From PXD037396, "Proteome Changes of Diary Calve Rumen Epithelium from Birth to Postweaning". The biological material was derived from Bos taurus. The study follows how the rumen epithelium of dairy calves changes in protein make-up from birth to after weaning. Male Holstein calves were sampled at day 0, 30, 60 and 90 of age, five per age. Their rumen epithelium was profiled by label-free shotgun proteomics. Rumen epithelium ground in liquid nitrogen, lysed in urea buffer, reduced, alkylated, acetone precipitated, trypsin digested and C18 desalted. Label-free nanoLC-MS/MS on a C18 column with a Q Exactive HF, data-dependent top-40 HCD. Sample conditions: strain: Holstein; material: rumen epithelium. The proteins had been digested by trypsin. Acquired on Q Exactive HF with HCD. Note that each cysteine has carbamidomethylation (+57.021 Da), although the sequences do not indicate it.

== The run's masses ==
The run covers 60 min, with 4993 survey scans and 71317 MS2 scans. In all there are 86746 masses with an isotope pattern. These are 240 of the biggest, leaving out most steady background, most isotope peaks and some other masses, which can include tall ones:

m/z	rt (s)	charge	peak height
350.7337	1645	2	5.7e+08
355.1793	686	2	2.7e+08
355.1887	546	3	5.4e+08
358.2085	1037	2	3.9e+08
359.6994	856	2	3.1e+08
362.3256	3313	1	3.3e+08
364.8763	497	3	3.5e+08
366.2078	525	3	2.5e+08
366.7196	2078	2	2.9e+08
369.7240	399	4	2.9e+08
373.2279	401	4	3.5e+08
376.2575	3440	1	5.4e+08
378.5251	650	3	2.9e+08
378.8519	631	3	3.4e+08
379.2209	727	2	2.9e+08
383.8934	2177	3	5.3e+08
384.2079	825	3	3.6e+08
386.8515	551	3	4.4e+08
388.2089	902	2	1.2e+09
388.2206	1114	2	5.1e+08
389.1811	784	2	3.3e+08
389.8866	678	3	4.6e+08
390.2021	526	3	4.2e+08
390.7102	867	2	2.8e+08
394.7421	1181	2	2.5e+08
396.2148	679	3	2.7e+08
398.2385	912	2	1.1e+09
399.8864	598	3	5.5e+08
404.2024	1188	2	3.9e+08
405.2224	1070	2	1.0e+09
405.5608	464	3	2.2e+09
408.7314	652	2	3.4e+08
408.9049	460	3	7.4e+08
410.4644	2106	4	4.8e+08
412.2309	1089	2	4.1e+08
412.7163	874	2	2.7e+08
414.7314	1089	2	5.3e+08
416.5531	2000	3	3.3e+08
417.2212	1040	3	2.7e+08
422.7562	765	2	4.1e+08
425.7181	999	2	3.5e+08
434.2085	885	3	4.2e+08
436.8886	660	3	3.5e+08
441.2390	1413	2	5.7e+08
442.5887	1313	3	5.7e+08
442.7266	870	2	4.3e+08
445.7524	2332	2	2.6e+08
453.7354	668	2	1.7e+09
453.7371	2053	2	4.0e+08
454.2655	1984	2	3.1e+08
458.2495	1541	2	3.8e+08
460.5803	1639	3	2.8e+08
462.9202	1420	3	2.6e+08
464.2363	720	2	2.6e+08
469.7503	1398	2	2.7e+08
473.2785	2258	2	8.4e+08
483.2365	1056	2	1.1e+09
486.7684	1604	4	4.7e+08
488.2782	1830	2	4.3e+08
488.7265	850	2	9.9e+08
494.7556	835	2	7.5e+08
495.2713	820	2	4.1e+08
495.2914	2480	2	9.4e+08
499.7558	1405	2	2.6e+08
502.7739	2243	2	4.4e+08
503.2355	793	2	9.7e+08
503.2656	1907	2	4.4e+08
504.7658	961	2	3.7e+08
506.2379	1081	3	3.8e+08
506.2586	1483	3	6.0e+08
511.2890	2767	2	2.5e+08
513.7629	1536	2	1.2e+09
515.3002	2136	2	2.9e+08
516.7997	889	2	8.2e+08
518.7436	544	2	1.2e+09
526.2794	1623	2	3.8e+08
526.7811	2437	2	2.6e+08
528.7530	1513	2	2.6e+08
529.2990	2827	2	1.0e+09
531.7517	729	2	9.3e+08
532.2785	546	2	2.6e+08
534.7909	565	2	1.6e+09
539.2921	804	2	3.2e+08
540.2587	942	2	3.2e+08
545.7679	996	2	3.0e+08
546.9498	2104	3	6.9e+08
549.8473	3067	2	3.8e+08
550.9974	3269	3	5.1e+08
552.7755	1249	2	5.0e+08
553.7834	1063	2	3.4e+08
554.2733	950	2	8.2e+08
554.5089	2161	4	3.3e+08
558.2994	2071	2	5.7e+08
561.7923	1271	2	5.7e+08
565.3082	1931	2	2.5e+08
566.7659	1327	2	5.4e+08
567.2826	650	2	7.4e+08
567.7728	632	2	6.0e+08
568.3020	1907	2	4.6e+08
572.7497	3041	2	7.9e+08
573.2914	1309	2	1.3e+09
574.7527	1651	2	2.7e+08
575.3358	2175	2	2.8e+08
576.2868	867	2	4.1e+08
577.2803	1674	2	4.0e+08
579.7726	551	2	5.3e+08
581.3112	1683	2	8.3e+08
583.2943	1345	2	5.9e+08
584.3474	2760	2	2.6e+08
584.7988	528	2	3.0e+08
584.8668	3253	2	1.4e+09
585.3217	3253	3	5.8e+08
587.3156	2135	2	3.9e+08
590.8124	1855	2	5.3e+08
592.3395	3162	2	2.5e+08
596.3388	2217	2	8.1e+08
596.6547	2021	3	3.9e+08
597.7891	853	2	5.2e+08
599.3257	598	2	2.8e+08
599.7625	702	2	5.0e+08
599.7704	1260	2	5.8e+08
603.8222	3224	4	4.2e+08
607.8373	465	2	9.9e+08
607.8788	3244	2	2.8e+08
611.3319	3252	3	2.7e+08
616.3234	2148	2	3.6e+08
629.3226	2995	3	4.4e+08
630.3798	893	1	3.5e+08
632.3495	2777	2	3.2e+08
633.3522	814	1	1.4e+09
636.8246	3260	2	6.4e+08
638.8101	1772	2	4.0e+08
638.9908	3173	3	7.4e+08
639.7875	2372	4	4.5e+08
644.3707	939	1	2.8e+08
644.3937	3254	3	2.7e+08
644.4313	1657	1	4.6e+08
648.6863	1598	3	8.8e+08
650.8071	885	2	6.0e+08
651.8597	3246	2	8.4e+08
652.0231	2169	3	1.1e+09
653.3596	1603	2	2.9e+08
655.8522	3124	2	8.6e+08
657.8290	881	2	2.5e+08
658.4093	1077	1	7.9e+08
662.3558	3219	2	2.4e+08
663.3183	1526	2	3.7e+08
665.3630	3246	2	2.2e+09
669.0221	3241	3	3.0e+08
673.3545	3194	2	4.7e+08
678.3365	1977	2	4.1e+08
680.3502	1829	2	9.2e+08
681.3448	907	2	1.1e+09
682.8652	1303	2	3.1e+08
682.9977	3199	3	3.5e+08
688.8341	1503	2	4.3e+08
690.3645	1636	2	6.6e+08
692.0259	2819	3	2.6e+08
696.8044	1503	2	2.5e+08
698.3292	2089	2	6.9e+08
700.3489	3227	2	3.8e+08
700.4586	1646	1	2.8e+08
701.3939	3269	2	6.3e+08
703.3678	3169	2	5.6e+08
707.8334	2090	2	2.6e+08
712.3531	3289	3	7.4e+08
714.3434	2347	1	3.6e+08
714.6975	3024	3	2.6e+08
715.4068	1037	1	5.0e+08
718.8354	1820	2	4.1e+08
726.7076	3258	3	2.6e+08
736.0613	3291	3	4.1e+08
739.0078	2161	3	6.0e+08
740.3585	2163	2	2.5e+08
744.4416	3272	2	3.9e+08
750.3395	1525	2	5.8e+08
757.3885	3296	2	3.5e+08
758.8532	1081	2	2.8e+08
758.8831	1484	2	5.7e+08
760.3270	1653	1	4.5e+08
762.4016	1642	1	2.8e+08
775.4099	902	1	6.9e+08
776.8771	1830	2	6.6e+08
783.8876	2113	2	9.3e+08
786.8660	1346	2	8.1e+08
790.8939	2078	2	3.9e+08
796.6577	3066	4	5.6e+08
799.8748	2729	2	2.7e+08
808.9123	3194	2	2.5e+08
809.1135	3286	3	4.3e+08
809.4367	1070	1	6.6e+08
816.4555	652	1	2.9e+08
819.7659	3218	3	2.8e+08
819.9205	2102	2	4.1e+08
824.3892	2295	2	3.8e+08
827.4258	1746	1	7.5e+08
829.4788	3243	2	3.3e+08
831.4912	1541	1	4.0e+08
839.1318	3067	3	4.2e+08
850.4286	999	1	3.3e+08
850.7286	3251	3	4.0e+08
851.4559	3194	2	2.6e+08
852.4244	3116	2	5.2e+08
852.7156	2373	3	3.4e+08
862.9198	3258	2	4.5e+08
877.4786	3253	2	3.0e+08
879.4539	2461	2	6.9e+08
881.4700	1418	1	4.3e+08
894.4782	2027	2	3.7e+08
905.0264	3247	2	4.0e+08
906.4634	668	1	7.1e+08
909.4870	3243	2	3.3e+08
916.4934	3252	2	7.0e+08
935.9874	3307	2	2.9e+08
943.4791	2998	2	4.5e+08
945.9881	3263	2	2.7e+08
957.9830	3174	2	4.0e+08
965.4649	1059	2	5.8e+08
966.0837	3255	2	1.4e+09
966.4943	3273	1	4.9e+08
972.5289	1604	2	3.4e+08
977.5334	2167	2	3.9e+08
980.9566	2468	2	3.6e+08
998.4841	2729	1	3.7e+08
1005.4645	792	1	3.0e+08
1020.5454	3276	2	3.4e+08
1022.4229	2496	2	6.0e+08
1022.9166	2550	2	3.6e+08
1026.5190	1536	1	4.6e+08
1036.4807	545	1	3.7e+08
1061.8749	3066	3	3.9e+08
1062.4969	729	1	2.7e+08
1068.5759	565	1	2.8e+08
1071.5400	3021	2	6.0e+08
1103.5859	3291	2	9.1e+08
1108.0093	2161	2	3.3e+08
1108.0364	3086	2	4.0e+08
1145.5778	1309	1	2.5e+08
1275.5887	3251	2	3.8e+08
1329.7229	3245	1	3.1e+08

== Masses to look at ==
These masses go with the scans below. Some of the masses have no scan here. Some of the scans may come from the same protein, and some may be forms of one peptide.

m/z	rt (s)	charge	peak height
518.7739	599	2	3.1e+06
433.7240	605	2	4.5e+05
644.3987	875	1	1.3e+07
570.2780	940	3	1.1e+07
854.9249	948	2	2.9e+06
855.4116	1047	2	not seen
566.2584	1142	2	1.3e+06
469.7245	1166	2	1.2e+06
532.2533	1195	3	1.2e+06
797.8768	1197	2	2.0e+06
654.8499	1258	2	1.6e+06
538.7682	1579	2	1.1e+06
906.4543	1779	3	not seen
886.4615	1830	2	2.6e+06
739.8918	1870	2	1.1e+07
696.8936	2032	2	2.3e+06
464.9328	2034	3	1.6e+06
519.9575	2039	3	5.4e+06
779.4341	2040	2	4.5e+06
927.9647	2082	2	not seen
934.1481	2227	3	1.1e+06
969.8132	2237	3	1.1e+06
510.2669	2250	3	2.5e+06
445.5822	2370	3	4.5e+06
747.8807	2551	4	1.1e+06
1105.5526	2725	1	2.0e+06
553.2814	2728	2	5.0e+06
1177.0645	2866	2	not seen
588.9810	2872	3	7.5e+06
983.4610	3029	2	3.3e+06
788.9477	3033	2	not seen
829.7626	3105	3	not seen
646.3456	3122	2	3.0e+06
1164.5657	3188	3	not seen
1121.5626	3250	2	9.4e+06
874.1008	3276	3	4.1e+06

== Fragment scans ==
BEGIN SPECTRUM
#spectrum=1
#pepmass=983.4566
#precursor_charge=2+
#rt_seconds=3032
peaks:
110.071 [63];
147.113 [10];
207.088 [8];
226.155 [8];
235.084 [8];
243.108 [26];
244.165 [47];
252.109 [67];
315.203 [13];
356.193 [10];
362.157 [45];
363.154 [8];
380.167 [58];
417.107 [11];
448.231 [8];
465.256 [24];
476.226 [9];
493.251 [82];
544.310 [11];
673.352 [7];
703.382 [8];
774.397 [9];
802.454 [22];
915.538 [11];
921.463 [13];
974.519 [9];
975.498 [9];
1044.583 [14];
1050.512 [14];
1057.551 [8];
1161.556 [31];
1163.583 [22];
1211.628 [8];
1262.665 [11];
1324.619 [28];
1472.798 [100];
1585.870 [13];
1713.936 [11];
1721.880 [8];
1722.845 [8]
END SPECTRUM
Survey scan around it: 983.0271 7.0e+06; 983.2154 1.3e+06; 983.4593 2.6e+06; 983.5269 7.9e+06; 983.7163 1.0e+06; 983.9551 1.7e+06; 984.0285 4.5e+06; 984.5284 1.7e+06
Annotated peaks:
1161.556 y10
1324.619 y11
975.498 y8
1722.845 y15
Top hit: EGGGNNLYGEEMVQALER - 60%
Protein: Glutathione synthetase (GSS, Q5EAC2), if the peptide is right

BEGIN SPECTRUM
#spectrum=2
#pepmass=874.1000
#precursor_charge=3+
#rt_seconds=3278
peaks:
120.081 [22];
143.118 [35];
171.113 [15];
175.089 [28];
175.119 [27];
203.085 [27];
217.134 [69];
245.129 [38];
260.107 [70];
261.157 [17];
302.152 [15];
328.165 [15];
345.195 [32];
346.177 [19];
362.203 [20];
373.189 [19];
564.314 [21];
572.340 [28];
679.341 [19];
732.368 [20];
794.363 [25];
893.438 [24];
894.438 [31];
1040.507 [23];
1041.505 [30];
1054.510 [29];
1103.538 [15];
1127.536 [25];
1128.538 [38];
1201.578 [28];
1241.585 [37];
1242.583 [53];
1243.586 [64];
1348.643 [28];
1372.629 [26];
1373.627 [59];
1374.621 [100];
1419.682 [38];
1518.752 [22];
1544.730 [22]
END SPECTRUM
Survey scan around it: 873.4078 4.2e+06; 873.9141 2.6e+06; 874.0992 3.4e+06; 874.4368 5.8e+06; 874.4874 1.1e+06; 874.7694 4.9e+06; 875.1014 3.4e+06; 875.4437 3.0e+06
Annotated peaks:
1419.682 y13
143.118 a2
1054.510 y10
572.340 y6
1201.578 y11
1348.643 y12
1518.752 y14
120.081 F immonium
362.203 y4
732.368 y7
346.177 int. PFT
261.157 y3
328.165 int. PFT-H2O
171.113 b2
1103.538 y21^2
Top hit: GLPFTATADEVVAFFGQHCPITGGK - 90%
Protein: Epithelial splicing regulatory protein 1 (ESRP1, F1MVN3)

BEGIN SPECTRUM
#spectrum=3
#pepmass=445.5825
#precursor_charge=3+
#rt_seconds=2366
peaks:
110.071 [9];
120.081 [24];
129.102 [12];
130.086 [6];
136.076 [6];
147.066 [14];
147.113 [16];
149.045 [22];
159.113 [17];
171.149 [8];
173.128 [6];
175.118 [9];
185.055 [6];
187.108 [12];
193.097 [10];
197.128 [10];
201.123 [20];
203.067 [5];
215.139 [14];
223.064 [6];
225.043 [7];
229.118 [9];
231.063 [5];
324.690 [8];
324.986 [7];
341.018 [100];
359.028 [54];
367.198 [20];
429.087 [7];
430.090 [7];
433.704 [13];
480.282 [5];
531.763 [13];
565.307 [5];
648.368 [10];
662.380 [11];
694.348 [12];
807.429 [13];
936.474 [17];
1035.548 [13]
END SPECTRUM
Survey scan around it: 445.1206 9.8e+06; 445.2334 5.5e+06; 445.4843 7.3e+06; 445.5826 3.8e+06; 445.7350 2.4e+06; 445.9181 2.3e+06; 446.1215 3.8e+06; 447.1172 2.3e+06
Annotated peaks:
120.081 F immonium
201.123 b2
936.474 y7
807.429 y6
1035.548 y8
694.348 y5
175.118 y1
173.128 a2
565.307 y4
Top hit: ISVVELEDFKR - 99%
Protein: Asporin (ASPN, Q3ZBN5)

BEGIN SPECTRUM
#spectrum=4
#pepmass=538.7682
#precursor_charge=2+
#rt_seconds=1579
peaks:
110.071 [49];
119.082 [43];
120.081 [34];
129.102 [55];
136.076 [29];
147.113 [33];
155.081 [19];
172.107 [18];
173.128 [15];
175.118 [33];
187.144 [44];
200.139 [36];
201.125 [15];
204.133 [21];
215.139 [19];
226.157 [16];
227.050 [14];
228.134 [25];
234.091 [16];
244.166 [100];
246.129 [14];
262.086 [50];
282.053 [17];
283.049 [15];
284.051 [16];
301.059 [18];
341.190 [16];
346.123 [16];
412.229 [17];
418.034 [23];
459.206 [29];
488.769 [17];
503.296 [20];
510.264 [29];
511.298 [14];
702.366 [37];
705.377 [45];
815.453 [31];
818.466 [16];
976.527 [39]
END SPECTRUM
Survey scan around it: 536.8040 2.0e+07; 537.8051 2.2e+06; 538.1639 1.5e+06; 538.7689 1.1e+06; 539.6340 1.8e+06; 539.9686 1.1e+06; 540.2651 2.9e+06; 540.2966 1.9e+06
Annotated peaks:
244.166 y2
129.102 y1-H2O
262.086 b2
702.366 y6
147.113 y1
815.453 y7
459.206 int. LTED
346.123 int. TED
234.091 a2
226.157 y2-H2O
Top hit: TCLTEDIPK - 99%
Protein: Sterol-4-alpha-carboxylate 3-dehydrogenase, decarboxylating (NSDHL, Q3ZBE9)
Probably co-isolated: QATINIGTIGHVAHGK, charge 3, m/z 539.63; its peaks: y2 204.133, y4 412.229, y5 511.298, y7 705.377, y8 818.466, y10 976.527

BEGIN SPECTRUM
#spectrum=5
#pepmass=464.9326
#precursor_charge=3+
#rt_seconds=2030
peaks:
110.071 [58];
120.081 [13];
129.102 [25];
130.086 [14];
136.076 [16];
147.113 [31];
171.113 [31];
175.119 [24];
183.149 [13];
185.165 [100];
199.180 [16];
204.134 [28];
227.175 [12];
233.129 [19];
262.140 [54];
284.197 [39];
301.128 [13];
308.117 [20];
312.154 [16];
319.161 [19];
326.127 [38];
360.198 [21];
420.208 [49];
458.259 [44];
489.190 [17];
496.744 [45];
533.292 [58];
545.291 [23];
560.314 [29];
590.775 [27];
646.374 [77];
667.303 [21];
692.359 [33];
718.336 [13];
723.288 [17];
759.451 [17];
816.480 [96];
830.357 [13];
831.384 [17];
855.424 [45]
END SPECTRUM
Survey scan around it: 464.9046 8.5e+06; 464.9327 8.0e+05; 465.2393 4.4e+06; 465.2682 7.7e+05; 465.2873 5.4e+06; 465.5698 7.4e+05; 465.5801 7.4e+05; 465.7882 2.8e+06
Annotated peaks:
560.314 y5
175.119 y1
360.198 y3
136.076 Y immonium
Top hit: IKVDYTLSIANR - 90%
Protein: Serpin family B member 12 (SERPINB12, E1BDF5)

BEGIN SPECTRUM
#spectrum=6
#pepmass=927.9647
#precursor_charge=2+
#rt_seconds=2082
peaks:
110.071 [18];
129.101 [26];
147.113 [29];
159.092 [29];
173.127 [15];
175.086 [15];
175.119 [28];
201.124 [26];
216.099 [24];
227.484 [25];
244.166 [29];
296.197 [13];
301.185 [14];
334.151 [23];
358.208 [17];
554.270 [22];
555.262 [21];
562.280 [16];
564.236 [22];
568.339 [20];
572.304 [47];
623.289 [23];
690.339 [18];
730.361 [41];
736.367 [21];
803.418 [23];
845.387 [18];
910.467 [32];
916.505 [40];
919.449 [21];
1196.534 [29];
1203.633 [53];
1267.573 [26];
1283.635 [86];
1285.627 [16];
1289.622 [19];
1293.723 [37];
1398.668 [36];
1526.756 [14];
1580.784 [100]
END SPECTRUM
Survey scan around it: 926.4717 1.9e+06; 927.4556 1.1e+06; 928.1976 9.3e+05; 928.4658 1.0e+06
Annotated peaks:
1283.635 y11
572.304 b6
730.361 y6
1398.668 y12
175.119 y1
216.099 b3
919.449 precursor-NH3^2
110.071 H immonium
845.387 y7
1526.756 y13
Top hit: AGSLKDPLLDDHGDFVR - 90%
Protein: Unconventional myosin-VI (MYO6, E1BPK6)

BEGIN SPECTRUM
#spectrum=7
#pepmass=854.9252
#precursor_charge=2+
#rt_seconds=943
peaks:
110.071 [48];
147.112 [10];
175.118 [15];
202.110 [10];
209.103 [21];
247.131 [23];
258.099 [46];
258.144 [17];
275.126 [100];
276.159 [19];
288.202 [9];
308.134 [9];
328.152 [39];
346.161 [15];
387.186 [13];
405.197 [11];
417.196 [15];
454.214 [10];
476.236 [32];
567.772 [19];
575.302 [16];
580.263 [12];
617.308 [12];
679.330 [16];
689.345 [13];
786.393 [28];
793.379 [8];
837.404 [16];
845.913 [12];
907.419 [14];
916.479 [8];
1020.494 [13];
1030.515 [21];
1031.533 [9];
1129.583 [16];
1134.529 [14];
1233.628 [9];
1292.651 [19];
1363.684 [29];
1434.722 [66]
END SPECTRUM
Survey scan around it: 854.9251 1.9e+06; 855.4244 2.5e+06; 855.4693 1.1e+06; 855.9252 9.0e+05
Annotated peaks:
275.126 b2
1434.722 y13
110.071 H immonium
328.152 b3-H2O
476.236 y4
1363.684 y12
786.393 y14^2
247.131 a2
209.103 int. HA
1030.515 y9
276.159 y2
1292.651 y11
567.772 b10^2
258.144 y2-H2O
575.302 y5
1129.583 y10
679.330 b6
417.196 b4
346.161 b3
1134.529 b10
907.419 b8
689.345 y6
1020.494 b9
387.186 y3-H2O
845.913 precursor-H2O^2
617.308 b11^2
580.263 b5
405.197 y3
147.112 y1
454.214 b8^2
1233.628 b11
916.479 y8
793.379 b7
Top hit: HHAAYVNNLNVAEEK - 99%
Protein: Superoxide dismutase [Mn], mitochondrial (SOD2, P41976)

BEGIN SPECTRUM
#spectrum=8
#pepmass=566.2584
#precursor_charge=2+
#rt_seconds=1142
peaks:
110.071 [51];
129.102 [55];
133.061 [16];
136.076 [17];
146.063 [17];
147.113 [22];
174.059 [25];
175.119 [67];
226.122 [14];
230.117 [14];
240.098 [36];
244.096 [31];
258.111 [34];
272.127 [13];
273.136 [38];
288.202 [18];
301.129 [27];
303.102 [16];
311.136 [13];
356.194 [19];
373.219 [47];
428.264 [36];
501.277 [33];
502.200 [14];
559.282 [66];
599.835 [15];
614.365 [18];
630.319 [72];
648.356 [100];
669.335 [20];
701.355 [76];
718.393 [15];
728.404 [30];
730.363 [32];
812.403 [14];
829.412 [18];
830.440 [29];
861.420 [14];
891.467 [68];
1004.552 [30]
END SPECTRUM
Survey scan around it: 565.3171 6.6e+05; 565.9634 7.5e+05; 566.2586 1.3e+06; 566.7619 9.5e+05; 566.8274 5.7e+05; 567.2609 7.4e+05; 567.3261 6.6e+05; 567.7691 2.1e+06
Annotated peaks:
701.355 y7
630.319 y6
175.119 y1
559.282 y5
373.219 y3
174.059 b1
356.194 y3-NH3
829.412 y8
146.063 a1
303.102 b2
502.200 b4
812.403 y8-NH3
Top hit: [Acetyl]-MEQAAGEPTR - 99%
Protein: Sterol-4-alpha-carboxylate 3-dehydrogenase, decarboxylating (NSDHL, Q3ZBE9)
Probably co-isolated: KLYNIAAPSR, charge 2, m/z 566.83; its peaks: y5 501.277, y6 614.365, y7 728.404, y8 891.467, y9 1004.552

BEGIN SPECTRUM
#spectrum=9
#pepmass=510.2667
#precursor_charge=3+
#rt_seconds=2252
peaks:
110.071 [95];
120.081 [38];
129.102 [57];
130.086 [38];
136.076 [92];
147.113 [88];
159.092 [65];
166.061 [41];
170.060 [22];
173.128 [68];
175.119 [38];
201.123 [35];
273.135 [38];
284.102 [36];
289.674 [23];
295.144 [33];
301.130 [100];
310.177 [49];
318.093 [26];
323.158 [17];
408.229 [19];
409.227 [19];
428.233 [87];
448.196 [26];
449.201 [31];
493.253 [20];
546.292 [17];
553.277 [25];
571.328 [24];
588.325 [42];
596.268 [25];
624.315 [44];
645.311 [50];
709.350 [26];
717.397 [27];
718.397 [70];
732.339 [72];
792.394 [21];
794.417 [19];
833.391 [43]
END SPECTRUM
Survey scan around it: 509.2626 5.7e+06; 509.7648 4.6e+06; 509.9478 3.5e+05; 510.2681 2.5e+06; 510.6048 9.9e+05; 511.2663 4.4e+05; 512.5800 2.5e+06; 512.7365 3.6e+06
Annotated peaks:
110.071 H immonium
147.113 y1
129.102 y1-H2O
624.315 y5
588.325 b5-H2O
130.086 y1-NH3
120.081 F immonium
553.277 y4
792.394 b7
493.253 b4
794.417 y7
Top hit: LNHQLEGLAFQMK - 99%
Protein: Apolipoprotein A-IV (APOA4, Q32PJ2)

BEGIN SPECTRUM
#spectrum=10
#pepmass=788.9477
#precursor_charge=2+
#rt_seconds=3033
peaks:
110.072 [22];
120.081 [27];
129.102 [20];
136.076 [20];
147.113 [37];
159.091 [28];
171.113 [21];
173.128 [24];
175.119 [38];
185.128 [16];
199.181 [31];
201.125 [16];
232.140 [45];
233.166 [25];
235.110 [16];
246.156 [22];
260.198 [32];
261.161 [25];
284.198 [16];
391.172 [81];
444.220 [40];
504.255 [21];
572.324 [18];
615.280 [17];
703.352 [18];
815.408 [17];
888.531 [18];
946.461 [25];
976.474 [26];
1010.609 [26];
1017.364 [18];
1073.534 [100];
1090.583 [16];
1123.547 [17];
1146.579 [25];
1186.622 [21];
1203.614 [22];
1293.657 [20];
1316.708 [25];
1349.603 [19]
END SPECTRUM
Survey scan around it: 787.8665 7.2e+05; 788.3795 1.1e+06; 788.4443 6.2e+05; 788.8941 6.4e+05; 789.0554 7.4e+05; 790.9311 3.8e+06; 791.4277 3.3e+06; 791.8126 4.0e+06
Annotated peaks: no ion series assigned
Top hit: unknown

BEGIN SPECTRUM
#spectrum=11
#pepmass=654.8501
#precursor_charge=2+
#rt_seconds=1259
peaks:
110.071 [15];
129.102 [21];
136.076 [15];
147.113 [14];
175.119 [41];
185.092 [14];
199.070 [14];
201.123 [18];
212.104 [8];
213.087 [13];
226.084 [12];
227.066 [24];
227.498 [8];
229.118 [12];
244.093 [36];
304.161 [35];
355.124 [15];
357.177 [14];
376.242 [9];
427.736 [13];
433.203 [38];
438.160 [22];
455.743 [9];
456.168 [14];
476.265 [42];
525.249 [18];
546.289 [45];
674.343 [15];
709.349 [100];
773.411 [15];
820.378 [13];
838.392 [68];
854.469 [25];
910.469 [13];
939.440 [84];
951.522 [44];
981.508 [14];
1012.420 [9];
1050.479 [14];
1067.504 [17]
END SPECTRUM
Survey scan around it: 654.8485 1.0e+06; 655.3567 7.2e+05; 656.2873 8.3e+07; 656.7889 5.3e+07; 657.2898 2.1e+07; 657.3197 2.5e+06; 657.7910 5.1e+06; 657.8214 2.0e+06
Annotated peaks:
175.119 y1
304.161 y2
201.123 a2
773.411 y6
674.343 y5
110.071 H immonium
981.508 y8
910.469 y7
229.118 b2
455.743 y7^2
Top hit: EVVAHVLEQER - 95%
Protein: Protein PML (PML, A0A3Q1M8R6)

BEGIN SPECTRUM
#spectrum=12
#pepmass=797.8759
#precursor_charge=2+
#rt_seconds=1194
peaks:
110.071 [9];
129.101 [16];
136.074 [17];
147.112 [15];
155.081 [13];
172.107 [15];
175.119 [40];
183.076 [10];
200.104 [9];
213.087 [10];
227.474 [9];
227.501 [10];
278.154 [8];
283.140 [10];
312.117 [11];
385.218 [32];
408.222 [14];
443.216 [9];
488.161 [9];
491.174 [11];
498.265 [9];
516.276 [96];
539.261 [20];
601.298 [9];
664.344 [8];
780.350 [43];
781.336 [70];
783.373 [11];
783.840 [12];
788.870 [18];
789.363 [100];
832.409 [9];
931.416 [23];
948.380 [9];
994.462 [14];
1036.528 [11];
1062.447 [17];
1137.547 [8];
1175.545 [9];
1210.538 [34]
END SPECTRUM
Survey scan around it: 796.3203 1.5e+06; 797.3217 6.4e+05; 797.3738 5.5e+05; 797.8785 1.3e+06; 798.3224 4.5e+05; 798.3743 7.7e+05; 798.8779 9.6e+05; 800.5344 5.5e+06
Annotated peaks:
789.363 precursor-NH3^2
516.276 y5-NH3
175.119 y1
1210.538 y12
385.218 b3
931.416 b9
788.870 precursor-H2O^2
1062.447 b10
994.462 y10
601.298 b5
1175.545 b11
664.344 y6
Top hit: RLDSEGGSEMLSSAR - 90%
Protein: ENDOD1 protein (ENDOD1, A7YY77)

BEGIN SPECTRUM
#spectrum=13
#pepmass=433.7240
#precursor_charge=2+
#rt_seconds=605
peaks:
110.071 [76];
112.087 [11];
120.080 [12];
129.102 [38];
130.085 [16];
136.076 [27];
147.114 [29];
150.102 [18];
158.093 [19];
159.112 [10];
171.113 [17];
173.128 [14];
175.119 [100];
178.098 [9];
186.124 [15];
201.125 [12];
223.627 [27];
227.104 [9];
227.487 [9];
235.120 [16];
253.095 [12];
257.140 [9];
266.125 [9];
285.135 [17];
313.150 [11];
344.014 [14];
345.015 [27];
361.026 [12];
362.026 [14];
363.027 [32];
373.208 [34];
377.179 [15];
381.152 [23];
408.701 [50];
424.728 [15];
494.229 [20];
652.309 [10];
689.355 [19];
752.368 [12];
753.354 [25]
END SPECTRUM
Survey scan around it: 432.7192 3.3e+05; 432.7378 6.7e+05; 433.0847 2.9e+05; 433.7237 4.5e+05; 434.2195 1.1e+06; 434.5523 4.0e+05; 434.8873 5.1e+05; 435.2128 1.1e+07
Annotated peaks:
110.071 H immonium
129.102 y1-H2O
373.208 y3
147.114 y1
753.354 y7
381.152 int. GAHD
494.229 b5
171.113 b2
130.085 y1-NH3
377.179 y7^2
313.150 y5^2
266.125 int. GAH
Top hit: LGAHDPEK - 98%
Protein: Sterol-4-alpha-carboxylate 3-dehydrogenase, decarboxylating (NSDHL, Q3ZBE9)

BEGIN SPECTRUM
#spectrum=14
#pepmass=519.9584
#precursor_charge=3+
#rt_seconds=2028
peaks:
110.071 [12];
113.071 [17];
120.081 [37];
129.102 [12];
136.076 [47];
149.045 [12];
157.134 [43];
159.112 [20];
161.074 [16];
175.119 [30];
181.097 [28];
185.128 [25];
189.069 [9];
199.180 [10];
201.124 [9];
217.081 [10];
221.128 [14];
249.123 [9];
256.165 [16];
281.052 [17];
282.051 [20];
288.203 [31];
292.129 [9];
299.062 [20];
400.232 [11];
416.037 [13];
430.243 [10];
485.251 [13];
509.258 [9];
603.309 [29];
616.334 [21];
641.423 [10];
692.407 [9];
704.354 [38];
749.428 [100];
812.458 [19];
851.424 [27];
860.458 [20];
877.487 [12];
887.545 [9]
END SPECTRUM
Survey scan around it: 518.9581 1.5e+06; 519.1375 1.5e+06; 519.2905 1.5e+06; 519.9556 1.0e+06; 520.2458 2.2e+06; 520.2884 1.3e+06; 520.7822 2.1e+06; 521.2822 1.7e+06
Annotated peaks:
157.134 a2
120.081 F immonium
175.119 y1
185.128 b2
616.334 y10^2
256.165 b3
400.232 y3
887.545 y7
Top hit: AIAAPSCFVLKPQR - 90%
Protein: Glutathione synthetase (GSS, Q5EAC2)

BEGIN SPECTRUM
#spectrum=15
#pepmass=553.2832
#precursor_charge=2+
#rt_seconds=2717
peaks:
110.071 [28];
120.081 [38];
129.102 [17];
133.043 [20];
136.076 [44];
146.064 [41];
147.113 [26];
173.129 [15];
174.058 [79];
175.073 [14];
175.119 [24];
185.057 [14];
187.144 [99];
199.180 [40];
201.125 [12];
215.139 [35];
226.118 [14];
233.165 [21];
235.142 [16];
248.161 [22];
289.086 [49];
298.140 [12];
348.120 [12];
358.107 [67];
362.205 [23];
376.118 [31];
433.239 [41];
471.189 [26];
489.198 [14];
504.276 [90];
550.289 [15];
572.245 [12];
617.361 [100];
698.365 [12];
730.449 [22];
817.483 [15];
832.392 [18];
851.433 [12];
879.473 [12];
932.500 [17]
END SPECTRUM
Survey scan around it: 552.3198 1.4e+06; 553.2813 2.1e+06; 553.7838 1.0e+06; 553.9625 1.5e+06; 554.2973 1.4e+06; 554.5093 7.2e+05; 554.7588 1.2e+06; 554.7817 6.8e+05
Annotated peaks:
617.361 y6
504.276 y5
174.058 b1
358.107 b3-H2O
289.086 b2
433.239 y4
146.064 a1
376.118 b3
147.113 y1
471.189 b4-H2O
362.205 y3
248.161 y2
730.449 y7
932.500 y9
129.102 y1-H2O
817.483 y8
173.129 int. SL-CO
489.198 b4
348.120 a3
201.125 int. SL
Top hit: [Acetyl]-MDSLIAANTK - 99%
Protein: Serpin family B member 12 (SERPINB12, E1BDF5)

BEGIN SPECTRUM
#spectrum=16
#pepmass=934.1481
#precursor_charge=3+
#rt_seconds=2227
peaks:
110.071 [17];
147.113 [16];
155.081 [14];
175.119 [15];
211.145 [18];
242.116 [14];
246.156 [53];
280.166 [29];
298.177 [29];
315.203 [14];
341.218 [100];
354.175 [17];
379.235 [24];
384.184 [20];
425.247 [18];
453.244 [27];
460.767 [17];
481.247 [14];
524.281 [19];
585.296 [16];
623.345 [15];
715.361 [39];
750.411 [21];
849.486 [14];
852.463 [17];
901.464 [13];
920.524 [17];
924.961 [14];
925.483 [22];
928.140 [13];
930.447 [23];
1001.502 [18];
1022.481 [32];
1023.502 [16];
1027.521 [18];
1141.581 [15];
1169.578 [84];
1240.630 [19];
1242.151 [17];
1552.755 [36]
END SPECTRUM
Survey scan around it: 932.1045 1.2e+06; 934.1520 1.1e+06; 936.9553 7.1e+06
Annotated peaks:
341.218 int. AVAV
1169.578 y13
715.361 y7
1552.755 y18
280.166 b3-H2O
298.177 b3
453.244 int. PAGGAV
379.235 b4-H2O
930.447 y10
750.411 b9
1240.630 y14
1001.502 y11
211.145 b2
920.524 b11
147.113 y1
585.296 y13^2
155.081 int. PG
849.486 b10
242.116 int. PGS
928.140 precursor-H2O^3
Top hit: [Delta:H(2)C(2)]-LASVPAGGAVAVSAAPGSAAPAAGSAPAAAEEK - 35%
Protein: Large ribosomal subunit protein P2 (RPLP2, P42899), if the peptide is right

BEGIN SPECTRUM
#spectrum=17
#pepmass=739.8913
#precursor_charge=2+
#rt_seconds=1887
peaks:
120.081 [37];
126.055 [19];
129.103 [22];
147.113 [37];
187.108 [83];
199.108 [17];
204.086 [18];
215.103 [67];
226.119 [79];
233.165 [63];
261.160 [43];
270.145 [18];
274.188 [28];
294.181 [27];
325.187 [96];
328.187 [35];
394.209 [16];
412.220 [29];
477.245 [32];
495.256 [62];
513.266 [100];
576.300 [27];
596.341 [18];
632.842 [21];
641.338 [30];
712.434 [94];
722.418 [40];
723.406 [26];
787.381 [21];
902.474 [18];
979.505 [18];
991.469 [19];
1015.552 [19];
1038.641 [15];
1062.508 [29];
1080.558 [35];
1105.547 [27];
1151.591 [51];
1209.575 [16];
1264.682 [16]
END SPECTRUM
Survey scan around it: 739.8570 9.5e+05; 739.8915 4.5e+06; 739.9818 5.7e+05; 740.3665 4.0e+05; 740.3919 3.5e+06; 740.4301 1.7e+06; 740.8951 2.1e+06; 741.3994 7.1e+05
Annotated peaks:
187.108 a2
215.103 b2
1151.591 y10
147.113 y1
120.081 F immonium
328.187 b3
1080.558 y9
294.181 y2
576.300 y10^2
129.103 y1-H2O
632.842 y11^2
979.505 y8
1264.682 y11
Top hit: DVIATDKEEIAFK - 99%
Protein: Malate dehydrogenase, cytoplasmic (MDH1, Q3T145)
Probably co-isolated: TPAFAESVTEGDVR, charge 2, m/z 739.85; its peaks: b2 199.108, b3 270.145, y2 274.188, y9 991.469, y10 1062.508, y11 1209.575

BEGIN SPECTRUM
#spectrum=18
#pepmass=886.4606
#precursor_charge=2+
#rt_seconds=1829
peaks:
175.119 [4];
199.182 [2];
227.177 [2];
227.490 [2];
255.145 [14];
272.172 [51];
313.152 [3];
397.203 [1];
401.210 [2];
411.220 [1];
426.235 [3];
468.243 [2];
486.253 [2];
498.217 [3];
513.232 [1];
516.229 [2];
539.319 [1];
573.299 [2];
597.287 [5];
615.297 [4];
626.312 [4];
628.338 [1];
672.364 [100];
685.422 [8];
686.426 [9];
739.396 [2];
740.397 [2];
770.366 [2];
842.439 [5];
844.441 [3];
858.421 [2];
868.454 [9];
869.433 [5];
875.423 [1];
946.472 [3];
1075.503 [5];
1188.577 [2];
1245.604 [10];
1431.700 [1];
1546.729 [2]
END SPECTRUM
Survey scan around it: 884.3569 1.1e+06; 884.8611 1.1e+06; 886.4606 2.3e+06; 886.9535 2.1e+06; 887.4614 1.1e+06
Annotated peaks:
1245.604 y11
1075.503 y9
946.472 y8
199.182 a2
1188.577 y10
227.177 b2
1431.700 y13
875.423 y7
628.338 y5-NH3
411.220 b4-NH3
Top hit: ILNSVGIEADDDRLNK - 90%
Protein: a variant or close relative of Large ribosomal subunit protein P2 (RPLP2, P42899)

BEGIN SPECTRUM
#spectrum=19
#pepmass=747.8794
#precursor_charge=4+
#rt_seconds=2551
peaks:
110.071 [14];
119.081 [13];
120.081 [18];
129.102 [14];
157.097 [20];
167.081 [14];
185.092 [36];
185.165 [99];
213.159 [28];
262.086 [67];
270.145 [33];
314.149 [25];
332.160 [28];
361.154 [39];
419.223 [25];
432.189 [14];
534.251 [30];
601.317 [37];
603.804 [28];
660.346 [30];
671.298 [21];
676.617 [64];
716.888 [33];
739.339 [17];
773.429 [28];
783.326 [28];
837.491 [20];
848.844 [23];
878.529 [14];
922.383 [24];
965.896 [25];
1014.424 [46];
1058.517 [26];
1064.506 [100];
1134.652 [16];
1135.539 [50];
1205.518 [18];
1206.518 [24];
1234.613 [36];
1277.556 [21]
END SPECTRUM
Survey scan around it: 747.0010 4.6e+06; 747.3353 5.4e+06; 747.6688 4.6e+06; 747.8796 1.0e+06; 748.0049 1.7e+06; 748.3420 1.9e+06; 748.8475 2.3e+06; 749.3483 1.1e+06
Annotated peaks:
601.317 y5
1234.613 b21-NH3^2
716.888 b12^2
660.346 b11^2
773.429 b13^2
603.804 b10^2
1058.517 y9
110.071 H immonium
129.102 y1-H2O
Top hit: YQIHTGLQHQIILPCQPSCIPLDEK - 90%
Protein: ARSB protein (ARSB, A6QLZ3)
Probably co-isolated: TCVAPDIFAENMK, charge 2, m/z 748.35; its peaks: b2 262.086, b3 361.154, b4 432.189, y6 739.339, y9 1064.506, y10 1135.539

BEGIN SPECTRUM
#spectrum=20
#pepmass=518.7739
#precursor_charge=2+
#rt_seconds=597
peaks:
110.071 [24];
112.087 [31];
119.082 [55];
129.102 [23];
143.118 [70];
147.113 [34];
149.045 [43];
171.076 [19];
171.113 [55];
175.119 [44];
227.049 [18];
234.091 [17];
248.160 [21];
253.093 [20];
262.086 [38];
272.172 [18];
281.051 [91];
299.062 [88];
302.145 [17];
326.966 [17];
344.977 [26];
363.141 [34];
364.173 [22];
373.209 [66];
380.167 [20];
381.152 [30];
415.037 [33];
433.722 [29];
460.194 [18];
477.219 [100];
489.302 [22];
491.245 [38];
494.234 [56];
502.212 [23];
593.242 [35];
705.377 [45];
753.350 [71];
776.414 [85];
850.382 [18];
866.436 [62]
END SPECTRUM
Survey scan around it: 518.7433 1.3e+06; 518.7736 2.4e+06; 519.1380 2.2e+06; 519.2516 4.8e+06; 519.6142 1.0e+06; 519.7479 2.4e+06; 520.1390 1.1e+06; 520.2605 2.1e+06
Against scan 13, this peptide measures about 170.10 Da heavier. Recurring here: scan 13's y1, y3 and y7.
Annotated peaks:
753.350 y7
143.118 a2
373.209 y3
866.436 y8
171.113 b2
147.113 y1
381.152 int. GAHD
433.722 y8^2
110.071 H immonium
129.102 y1-H2O
Top hit: AVLGAHDPEK - 90%
Protein: Sterol-4-alpha-carboxylate 3-dehydrogenase, decarboxylating (NSDHL, Q3ZBE9)

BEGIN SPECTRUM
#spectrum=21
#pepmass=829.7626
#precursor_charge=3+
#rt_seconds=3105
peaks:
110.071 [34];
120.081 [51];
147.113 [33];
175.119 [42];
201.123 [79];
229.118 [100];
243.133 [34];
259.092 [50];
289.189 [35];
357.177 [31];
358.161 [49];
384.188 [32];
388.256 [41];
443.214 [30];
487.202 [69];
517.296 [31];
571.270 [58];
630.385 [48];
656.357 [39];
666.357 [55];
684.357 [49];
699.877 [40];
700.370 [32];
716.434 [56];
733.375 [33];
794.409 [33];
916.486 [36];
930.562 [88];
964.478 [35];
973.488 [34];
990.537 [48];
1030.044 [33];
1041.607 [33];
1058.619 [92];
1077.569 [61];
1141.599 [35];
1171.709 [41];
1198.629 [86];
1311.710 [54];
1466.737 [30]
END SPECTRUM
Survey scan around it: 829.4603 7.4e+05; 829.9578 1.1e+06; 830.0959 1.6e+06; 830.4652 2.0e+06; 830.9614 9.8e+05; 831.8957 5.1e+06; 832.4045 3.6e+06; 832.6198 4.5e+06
Annotated peaks:
1198.629 y11
1077.569 y19-H2O^2
666.357 y6
1311.710 y12
175.119 y1
656.357 y12^2
916.486 y8
1141.599 y10
964.478 y17-H2O^2
973.488 y17^2
110.071 H immonium
1030.044 y18^2
357.177 int. EQV
Top hit: GGNSLLDYEQVLGPQHLSYAVAR - 90%
Protein: protein-arginine deiminase (PADI1, A0AAA9S4I8)

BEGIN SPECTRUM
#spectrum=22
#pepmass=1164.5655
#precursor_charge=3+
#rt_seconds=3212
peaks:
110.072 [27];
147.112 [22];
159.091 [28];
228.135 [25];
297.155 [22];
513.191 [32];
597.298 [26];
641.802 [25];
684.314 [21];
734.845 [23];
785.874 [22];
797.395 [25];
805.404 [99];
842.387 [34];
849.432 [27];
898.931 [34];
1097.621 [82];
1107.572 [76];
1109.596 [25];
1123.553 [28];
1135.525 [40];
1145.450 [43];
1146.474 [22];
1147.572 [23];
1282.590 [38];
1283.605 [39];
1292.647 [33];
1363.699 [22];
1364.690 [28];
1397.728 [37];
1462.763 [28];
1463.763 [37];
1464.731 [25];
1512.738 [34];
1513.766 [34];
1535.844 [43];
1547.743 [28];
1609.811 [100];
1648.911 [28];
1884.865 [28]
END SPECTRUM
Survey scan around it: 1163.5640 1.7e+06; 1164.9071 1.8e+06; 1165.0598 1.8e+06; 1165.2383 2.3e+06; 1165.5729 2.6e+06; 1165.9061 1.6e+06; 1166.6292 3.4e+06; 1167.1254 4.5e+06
Annotated peaks:
1097.621 y10
1135.525 b11
1283.605 b12 isotope
1282.590 b12
1397.728 y14
898.931 b16^2
842.387 b15^2
159.091 W immonium
110.072 H immonium
641.802 b12^2
734.845 b13^2
147.112 y1
684.314 b7
Top hit: FN[Deamidated]GGGHINHSIFWTNLSPNGGGEPQGELLEAIK - 85%
Protein: Superoxide dismutase [Mn], mitochondrial (SOD2, P41976)

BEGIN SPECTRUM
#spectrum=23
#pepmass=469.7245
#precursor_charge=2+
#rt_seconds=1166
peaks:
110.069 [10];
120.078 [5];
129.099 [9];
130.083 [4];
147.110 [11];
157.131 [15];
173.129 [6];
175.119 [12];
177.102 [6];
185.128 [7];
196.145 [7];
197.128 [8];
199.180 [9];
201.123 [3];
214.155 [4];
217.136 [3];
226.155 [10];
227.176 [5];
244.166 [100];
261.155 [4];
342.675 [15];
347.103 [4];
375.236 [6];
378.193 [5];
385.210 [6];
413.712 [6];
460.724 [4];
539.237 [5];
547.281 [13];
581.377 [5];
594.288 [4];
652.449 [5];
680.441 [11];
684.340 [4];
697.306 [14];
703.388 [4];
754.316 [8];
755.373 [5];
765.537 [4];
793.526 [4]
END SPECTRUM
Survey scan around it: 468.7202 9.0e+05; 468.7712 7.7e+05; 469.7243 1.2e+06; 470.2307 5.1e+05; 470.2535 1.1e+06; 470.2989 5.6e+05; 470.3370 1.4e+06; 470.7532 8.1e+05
Annotated peaks:
157.131 a2
754.316 y6
185.128 b2
594.288 y5
261.155 y2
Top hit: ALCADFNK - 99%
Protein: Translation initiation factor eIF2B subunit gamma (EIF2B3, A5PJI7)

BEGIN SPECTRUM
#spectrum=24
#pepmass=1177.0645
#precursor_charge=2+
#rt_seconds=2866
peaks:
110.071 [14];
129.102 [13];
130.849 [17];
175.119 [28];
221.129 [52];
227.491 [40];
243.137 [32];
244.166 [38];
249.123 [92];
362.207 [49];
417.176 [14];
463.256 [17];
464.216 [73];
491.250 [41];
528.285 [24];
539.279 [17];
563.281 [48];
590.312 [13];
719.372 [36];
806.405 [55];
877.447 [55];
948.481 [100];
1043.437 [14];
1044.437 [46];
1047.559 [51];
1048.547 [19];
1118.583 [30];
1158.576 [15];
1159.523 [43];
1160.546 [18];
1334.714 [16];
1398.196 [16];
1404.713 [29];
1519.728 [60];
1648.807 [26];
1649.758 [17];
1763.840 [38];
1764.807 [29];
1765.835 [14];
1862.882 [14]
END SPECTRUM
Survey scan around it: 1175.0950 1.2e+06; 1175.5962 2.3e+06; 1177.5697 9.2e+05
Annotated peaks:
948.481 y10
249.123 b2
464.216 y4
1519.728 y16
877.447 y9
806.405 y8
221.129 a2
1047.559 y11
362.207 b3
563.281 y5
491.250 b4
1763.840 y18
719.372 y7
1118.583 y12
1404.713 y15
1648.807 y17
463.256 a4
1862.882 y19
129.102 y1-H2O
590.312 b5
Top hit: TFLEVDEN[Deamidated]GTQAVAASGVVGMEK - 98%
Protein: Serpin family B member 12 (SERPINB12, E1BDF5)

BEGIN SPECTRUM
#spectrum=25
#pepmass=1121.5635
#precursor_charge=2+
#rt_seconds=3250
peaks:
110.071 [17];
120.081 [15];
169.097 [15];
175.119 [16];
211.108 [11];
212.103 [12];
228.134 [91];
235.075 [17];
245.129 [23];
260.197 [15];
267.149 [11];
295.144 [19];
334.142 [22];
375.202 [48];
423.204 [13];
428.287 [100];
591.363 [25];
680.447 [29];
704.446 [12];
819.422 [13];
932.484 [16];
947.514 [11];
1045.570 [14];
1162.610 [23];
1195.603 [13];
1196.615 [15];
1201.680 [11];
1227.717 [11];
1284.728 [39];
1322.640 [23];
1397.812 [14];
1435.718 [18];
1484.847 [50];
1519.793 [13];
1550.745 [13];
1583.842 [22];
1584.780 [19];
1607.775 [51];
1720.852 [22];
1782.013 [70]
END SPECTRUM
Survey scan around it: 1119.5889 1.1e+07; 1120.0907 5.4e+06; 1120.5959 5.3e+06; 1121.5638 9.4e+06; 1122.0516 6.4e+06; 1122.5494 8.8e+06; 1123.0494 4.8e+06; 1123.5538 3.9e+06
Annotated peaks:
428.287 y4
228.134 b2
1607.775 y14
375.202 b3
1162.610 y10
1322.640 y11
1720.852 y15
295.144 int. FF
1435.718 y12
120.081 F immonium
169.097 int. PA
260.197 y2
1550.745 y13
423.204 int. QFF
947.514 y8
267.149 int. FF-CO
211.108 b2-NH3
Top hit: VQFFLGDLCSQQDLYPALK - 99%
Protein: Sterol-4-alpha-carboxylate 3-dehydrogenase, decarboxylating (NSDHL, Q3ZBE9)

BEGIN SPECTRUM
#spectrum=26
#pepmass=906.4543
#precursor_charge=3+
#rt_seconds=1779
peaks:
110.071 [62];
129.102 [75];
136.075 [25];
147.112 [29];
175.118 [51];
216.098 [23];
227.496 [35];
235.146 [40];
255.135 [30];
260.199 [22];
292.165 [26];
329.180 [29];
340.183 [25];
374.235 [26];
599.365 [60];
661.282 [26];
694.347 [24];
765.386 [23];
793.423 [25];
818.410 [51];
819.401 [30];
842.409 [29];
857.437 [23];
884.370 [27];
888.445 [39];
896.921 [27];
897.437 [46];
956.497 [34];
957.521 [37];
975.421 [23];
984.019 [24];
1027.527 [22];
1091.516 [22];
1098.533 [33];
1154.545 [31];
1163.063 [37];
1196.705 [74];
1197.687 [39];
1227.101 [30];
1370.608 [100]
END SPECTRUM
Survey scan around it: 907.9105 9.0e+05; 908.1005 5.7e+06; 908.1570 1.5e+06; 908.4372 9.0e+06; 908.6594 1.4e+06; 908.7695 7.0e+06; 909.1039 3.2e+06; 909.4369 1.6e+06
Annotated peaks:
129.102 y1-H2O
1196.705 y10
110.071 H immonium
599.365 y5
818.410 y21^3
235.146 a2
1163.063 y20^2
1098.533 y19^2
1154.545 y20-NH3^2
1227.101 y21^2
147.112 y1
340.183 int. PEI
136.075 Y immonium
260.199 y2
Top hit: VYKEDDTATEETHPVSWKPEIIK as its M+2 isotope - 90%
Protein: Pleiotropic regulator 1 (PLRG1, Q2KID6)

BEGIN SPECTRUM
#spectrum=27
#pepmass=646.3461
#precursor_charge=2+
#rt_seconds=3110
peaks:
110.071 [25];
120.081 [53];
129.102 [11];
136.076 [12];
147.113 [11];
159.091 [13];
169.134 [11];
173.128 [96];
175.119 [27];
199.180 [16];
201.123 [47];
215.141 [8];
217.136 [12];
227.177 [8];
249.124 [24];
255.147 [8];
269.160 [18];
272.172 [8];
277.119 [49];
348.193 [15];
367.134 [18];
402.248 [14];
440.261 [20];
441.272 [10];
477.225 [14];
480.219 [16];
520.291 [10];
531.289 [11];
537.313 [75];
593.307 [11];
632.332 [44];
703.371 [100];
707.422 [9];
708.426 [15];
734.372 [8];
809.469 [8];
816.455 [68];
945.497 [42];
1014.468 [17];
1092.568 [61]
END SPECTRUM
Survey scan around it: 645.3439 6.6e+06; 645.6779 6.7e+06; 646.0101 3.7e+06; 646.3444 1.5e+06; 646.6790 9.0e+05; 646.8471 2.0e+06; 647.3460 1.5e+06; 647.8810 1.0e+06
Annotated peaks: no ion series assigned
Top hit: no confident match

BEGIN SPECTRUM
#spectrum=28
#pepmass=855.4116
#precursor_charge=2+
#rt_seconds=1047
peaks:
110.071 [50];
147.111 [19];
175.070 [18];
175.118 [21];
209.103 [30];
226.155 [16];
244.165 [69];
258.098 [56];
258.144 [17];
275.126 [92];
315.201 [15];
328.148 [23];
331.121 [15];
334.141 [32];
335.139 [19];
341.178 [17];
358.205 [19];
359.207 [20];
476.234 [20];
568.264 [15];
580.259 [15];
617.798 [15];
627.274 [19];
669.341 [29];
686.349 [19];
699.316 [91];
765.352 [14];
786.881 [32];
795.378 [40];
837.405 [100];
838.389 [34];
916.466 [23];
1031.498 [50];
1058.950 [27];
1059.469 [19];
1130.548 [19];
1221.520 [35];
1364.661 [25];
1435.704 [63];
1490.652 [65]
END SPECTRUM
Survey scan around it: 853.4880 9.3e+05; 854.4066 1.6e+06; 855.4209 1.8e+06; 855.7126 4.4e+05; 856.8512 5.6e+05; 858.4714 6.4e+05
Relative to scan 7, the neutral mass is about 0.97 Da heavier. Shared peaks include that scan's b2, b5, y1, y4 and y8. Shifted by that mass, divided by the ion's charge: that scan's b10^2 to 568.264, b11^2 to 617.798, y9 to 1031.498, y10 to 1130.548, y12 to 1364.661.
Annotated peaks:
275.126 b2
1435.704 y13
1031.498 y9
110.071 H immonium
786.881 y14^2
1364.661 y12
328.148 b3-H2O
916.466 y8
476.234 y4
1130.548 y10
147.111 y1
258.144 y2-H2O
617.798 b11^2
568.264 b10^2
580.259 b5
Top hit: HHAAYVN[Deamidated]NLNVAEEK - 95%
Protein: Superoxide dismutase [Mn], mitochondrial (SOD2, P41976)

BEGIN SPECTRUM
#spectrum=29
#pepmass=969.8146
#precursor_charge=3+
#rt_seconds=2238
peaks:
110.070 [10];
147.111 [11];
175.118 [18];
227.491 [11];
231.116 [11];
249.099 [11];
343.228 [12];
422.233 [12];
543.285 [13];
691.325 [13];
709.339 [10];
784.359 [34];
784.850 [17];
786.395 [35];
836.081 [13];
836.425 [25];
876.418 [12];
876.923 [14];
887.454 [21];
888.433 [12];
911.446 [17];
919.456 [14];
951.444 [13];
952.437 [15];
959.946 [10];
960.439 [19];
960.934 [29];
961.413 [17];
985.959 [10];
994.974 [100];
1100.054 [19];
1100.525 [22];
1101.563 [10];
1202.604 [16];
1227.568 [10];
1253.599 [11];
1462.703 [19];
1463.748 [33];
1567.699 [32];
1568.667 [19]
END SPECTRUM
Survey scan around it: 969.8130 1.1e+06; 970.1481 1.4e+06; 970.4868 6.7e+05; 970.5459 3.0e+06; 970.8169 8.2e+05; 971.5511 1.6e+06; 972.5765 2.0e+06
Annotated peaks:
994.974 y22^2
784.359 y18^2
1567.699 y18
836.425 y9-H2O
1100.054 y24^2
147.111 y1
709.339 b8
985.959 y22-H2O^2
1227.568 y14
Top hit: GEGTGPPLPLPPVQPGGEGSGDGGAGDRPGPK - 60%
Protein: ATPase family AAA domain-containing protein 3 (ATAD3, A7YWC4), if the peptide is right

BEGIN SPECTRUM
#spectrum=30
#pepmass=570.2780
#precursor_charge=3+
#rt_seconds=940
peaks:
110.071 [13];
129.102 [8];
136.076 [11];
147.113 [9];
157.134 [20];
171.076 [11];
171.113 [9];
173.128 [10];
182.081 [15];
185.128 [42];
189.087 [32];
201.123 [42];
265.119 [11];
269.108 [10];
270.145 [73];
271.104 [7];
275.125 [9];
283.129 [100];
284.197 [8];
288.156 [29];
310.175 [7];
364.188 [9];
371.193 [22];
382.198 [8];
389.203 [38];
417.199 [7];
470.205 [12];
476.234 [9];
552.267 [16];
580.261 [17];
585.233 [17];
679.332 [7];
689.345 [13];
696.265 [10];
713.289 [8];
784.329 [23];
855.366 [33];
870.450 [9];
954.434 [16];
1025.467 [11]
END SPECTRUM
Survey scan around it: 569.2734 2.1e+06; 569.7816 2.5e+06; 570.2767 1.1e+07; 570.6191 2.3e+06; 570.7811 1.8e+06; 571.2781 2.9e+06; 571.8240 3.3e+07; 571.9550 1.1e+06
Same neutral mass as scan 7, at another charge and at about the same time. Shared peaks include scan 7's b2, b4, b5, b6, y1, y4 and y6.
Annotated peaks:
389.203 a4
288.156 y5^2
580.261 b5
552.267 a5
110.071 H immonium
689.345 y6
136.076 Y immonium
147.113 y1
476.234 y4
275.125 b2
129.102 y1-H2O
417.199 b4
679.332 b6
Top hit: HHAAYVNNLNVAEEK - 90%
Protein: Superoxide dismutase [Mn], mitochondrial (SOD2, P41976)

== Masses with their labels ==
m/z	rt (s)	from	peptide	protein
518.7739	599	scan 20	AVLGAHDPEK	NSDHL
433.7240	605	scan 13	LGAHDPEK	NSDHL
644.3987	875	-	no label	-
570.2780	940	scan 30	HHAAYVNNLNVAEEK	SOD2
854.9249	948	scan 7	HHAAYVNNLNVAEEK	SOD2
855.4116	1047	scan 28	HHAAYVN[Deamidated]NLNVAEEK	SOD2
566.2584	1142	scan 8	[Acetyl]-MEQAAGEPTR	NSDHL
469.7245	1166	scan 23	ALCADFNK	EIF2B3
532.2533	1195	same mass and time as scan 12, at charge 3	RLDSEGGSEMLSSAR	ENDOD1
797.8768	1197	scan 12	RLDSEGGSEMLSSAR	ENDOD1
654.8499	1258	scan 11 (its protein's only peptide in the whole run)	EVVAHVLEQER	PML (rests on one peptide)
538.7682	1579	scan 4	TCLTEDIPK	NSDHL
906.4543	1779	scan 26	VYKEDDTATEETHPVSWKPEIIK as its M+2 isotope	PLRG1
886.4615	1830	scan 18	ILNSVGIEADDDRLNK	a variant or close relative of RPLP2
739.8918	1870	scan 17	DVIATDKEEIAFK	MDH1
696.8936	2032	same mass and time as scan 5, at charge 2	IKVDYTLSIANR	SERPINB12
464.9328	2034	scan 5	IKVDYTLSIANR	SERPINB12
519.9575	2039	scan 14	AIAAPSCFVLKPQR	GSS
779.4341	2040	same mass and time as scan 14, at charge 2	AIAAPSCFVLKPQR	GSS
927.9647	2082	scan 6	AGSLKDPLLDDHGDFVR	MYO6
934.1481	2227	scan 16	[Delta:H(2)C(2)]-LASVPAGGAVAVSAAPGSAAPAAGSAPAAAEEK (only a guess)	RPLP2, if the peptide is right
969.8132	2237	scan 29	GEGTGPPLPLPPVQPGGEGSGDGGAGDRPGPK (uncertain)	ATAD3, if the peptide is right
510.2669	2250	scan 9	LNHQLEGLAFQMK	APOA4
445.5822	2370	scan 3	ISVVELEDFKR	ASPN
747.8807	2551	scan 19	YQIHTGLQHQIILPCQPSCIPLDEK	ARSB
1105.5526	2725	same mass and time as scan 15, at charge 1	[Acetyl]-MDSLIAANTK	SERPINB12
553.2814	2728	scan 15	[Acetyl]-MDSLIAANTK	SERPINB12
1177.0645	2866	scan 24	TFLEVDEN[Deamidated]GTQAVAASGVVGMEK	SERPINB12
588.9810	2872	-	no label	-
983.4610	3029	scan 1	EGGGNNLYGEEMVQALER (uncertain)	GSS, if the peptide is right
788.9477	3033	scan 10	no label	-
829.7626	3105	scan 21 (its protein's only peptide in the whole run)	GGNSLLDYEQVLGPQHLSYAVAR	PADI1 (rests on one peptide)
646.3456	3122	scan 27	no label	-
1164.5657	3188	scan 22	FN[Deamidated]GGGHINHSIFWTNLSPNGGGEPQGELLEAIK	SOD2
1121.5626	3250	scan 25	VQFFLGDLCSQQDLYPALK	NSDHL
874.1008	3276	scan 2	GLPFTATADEVVAFFGQHCPITGGK	ESRP1

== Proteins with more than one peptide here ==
- Scans 4, 8, 13, 20 and 25: 5 peptides of Sterol-4-alpha-carboxylate 3-dehydrogenase, decarboxylating (NSDHL, Q3ZBE9). These scans cover residues 1-19, 61-79 and 165-174 of its 356 residues.
- Scans 5, 15 and 24: 3 peptides of Serpin family B member 12 (SERPINB12, E1BDF5). These scans cover residues 1-10, 126-137 and 368-390 of its 425 residues.
- Scans 7, 22, 28 and 30: 2 peptides of Superoxide dismutase [Mn], mitochondrial (SOD2, P41976). These scans cover residues 54-68 and 90-122 of its 222 residues.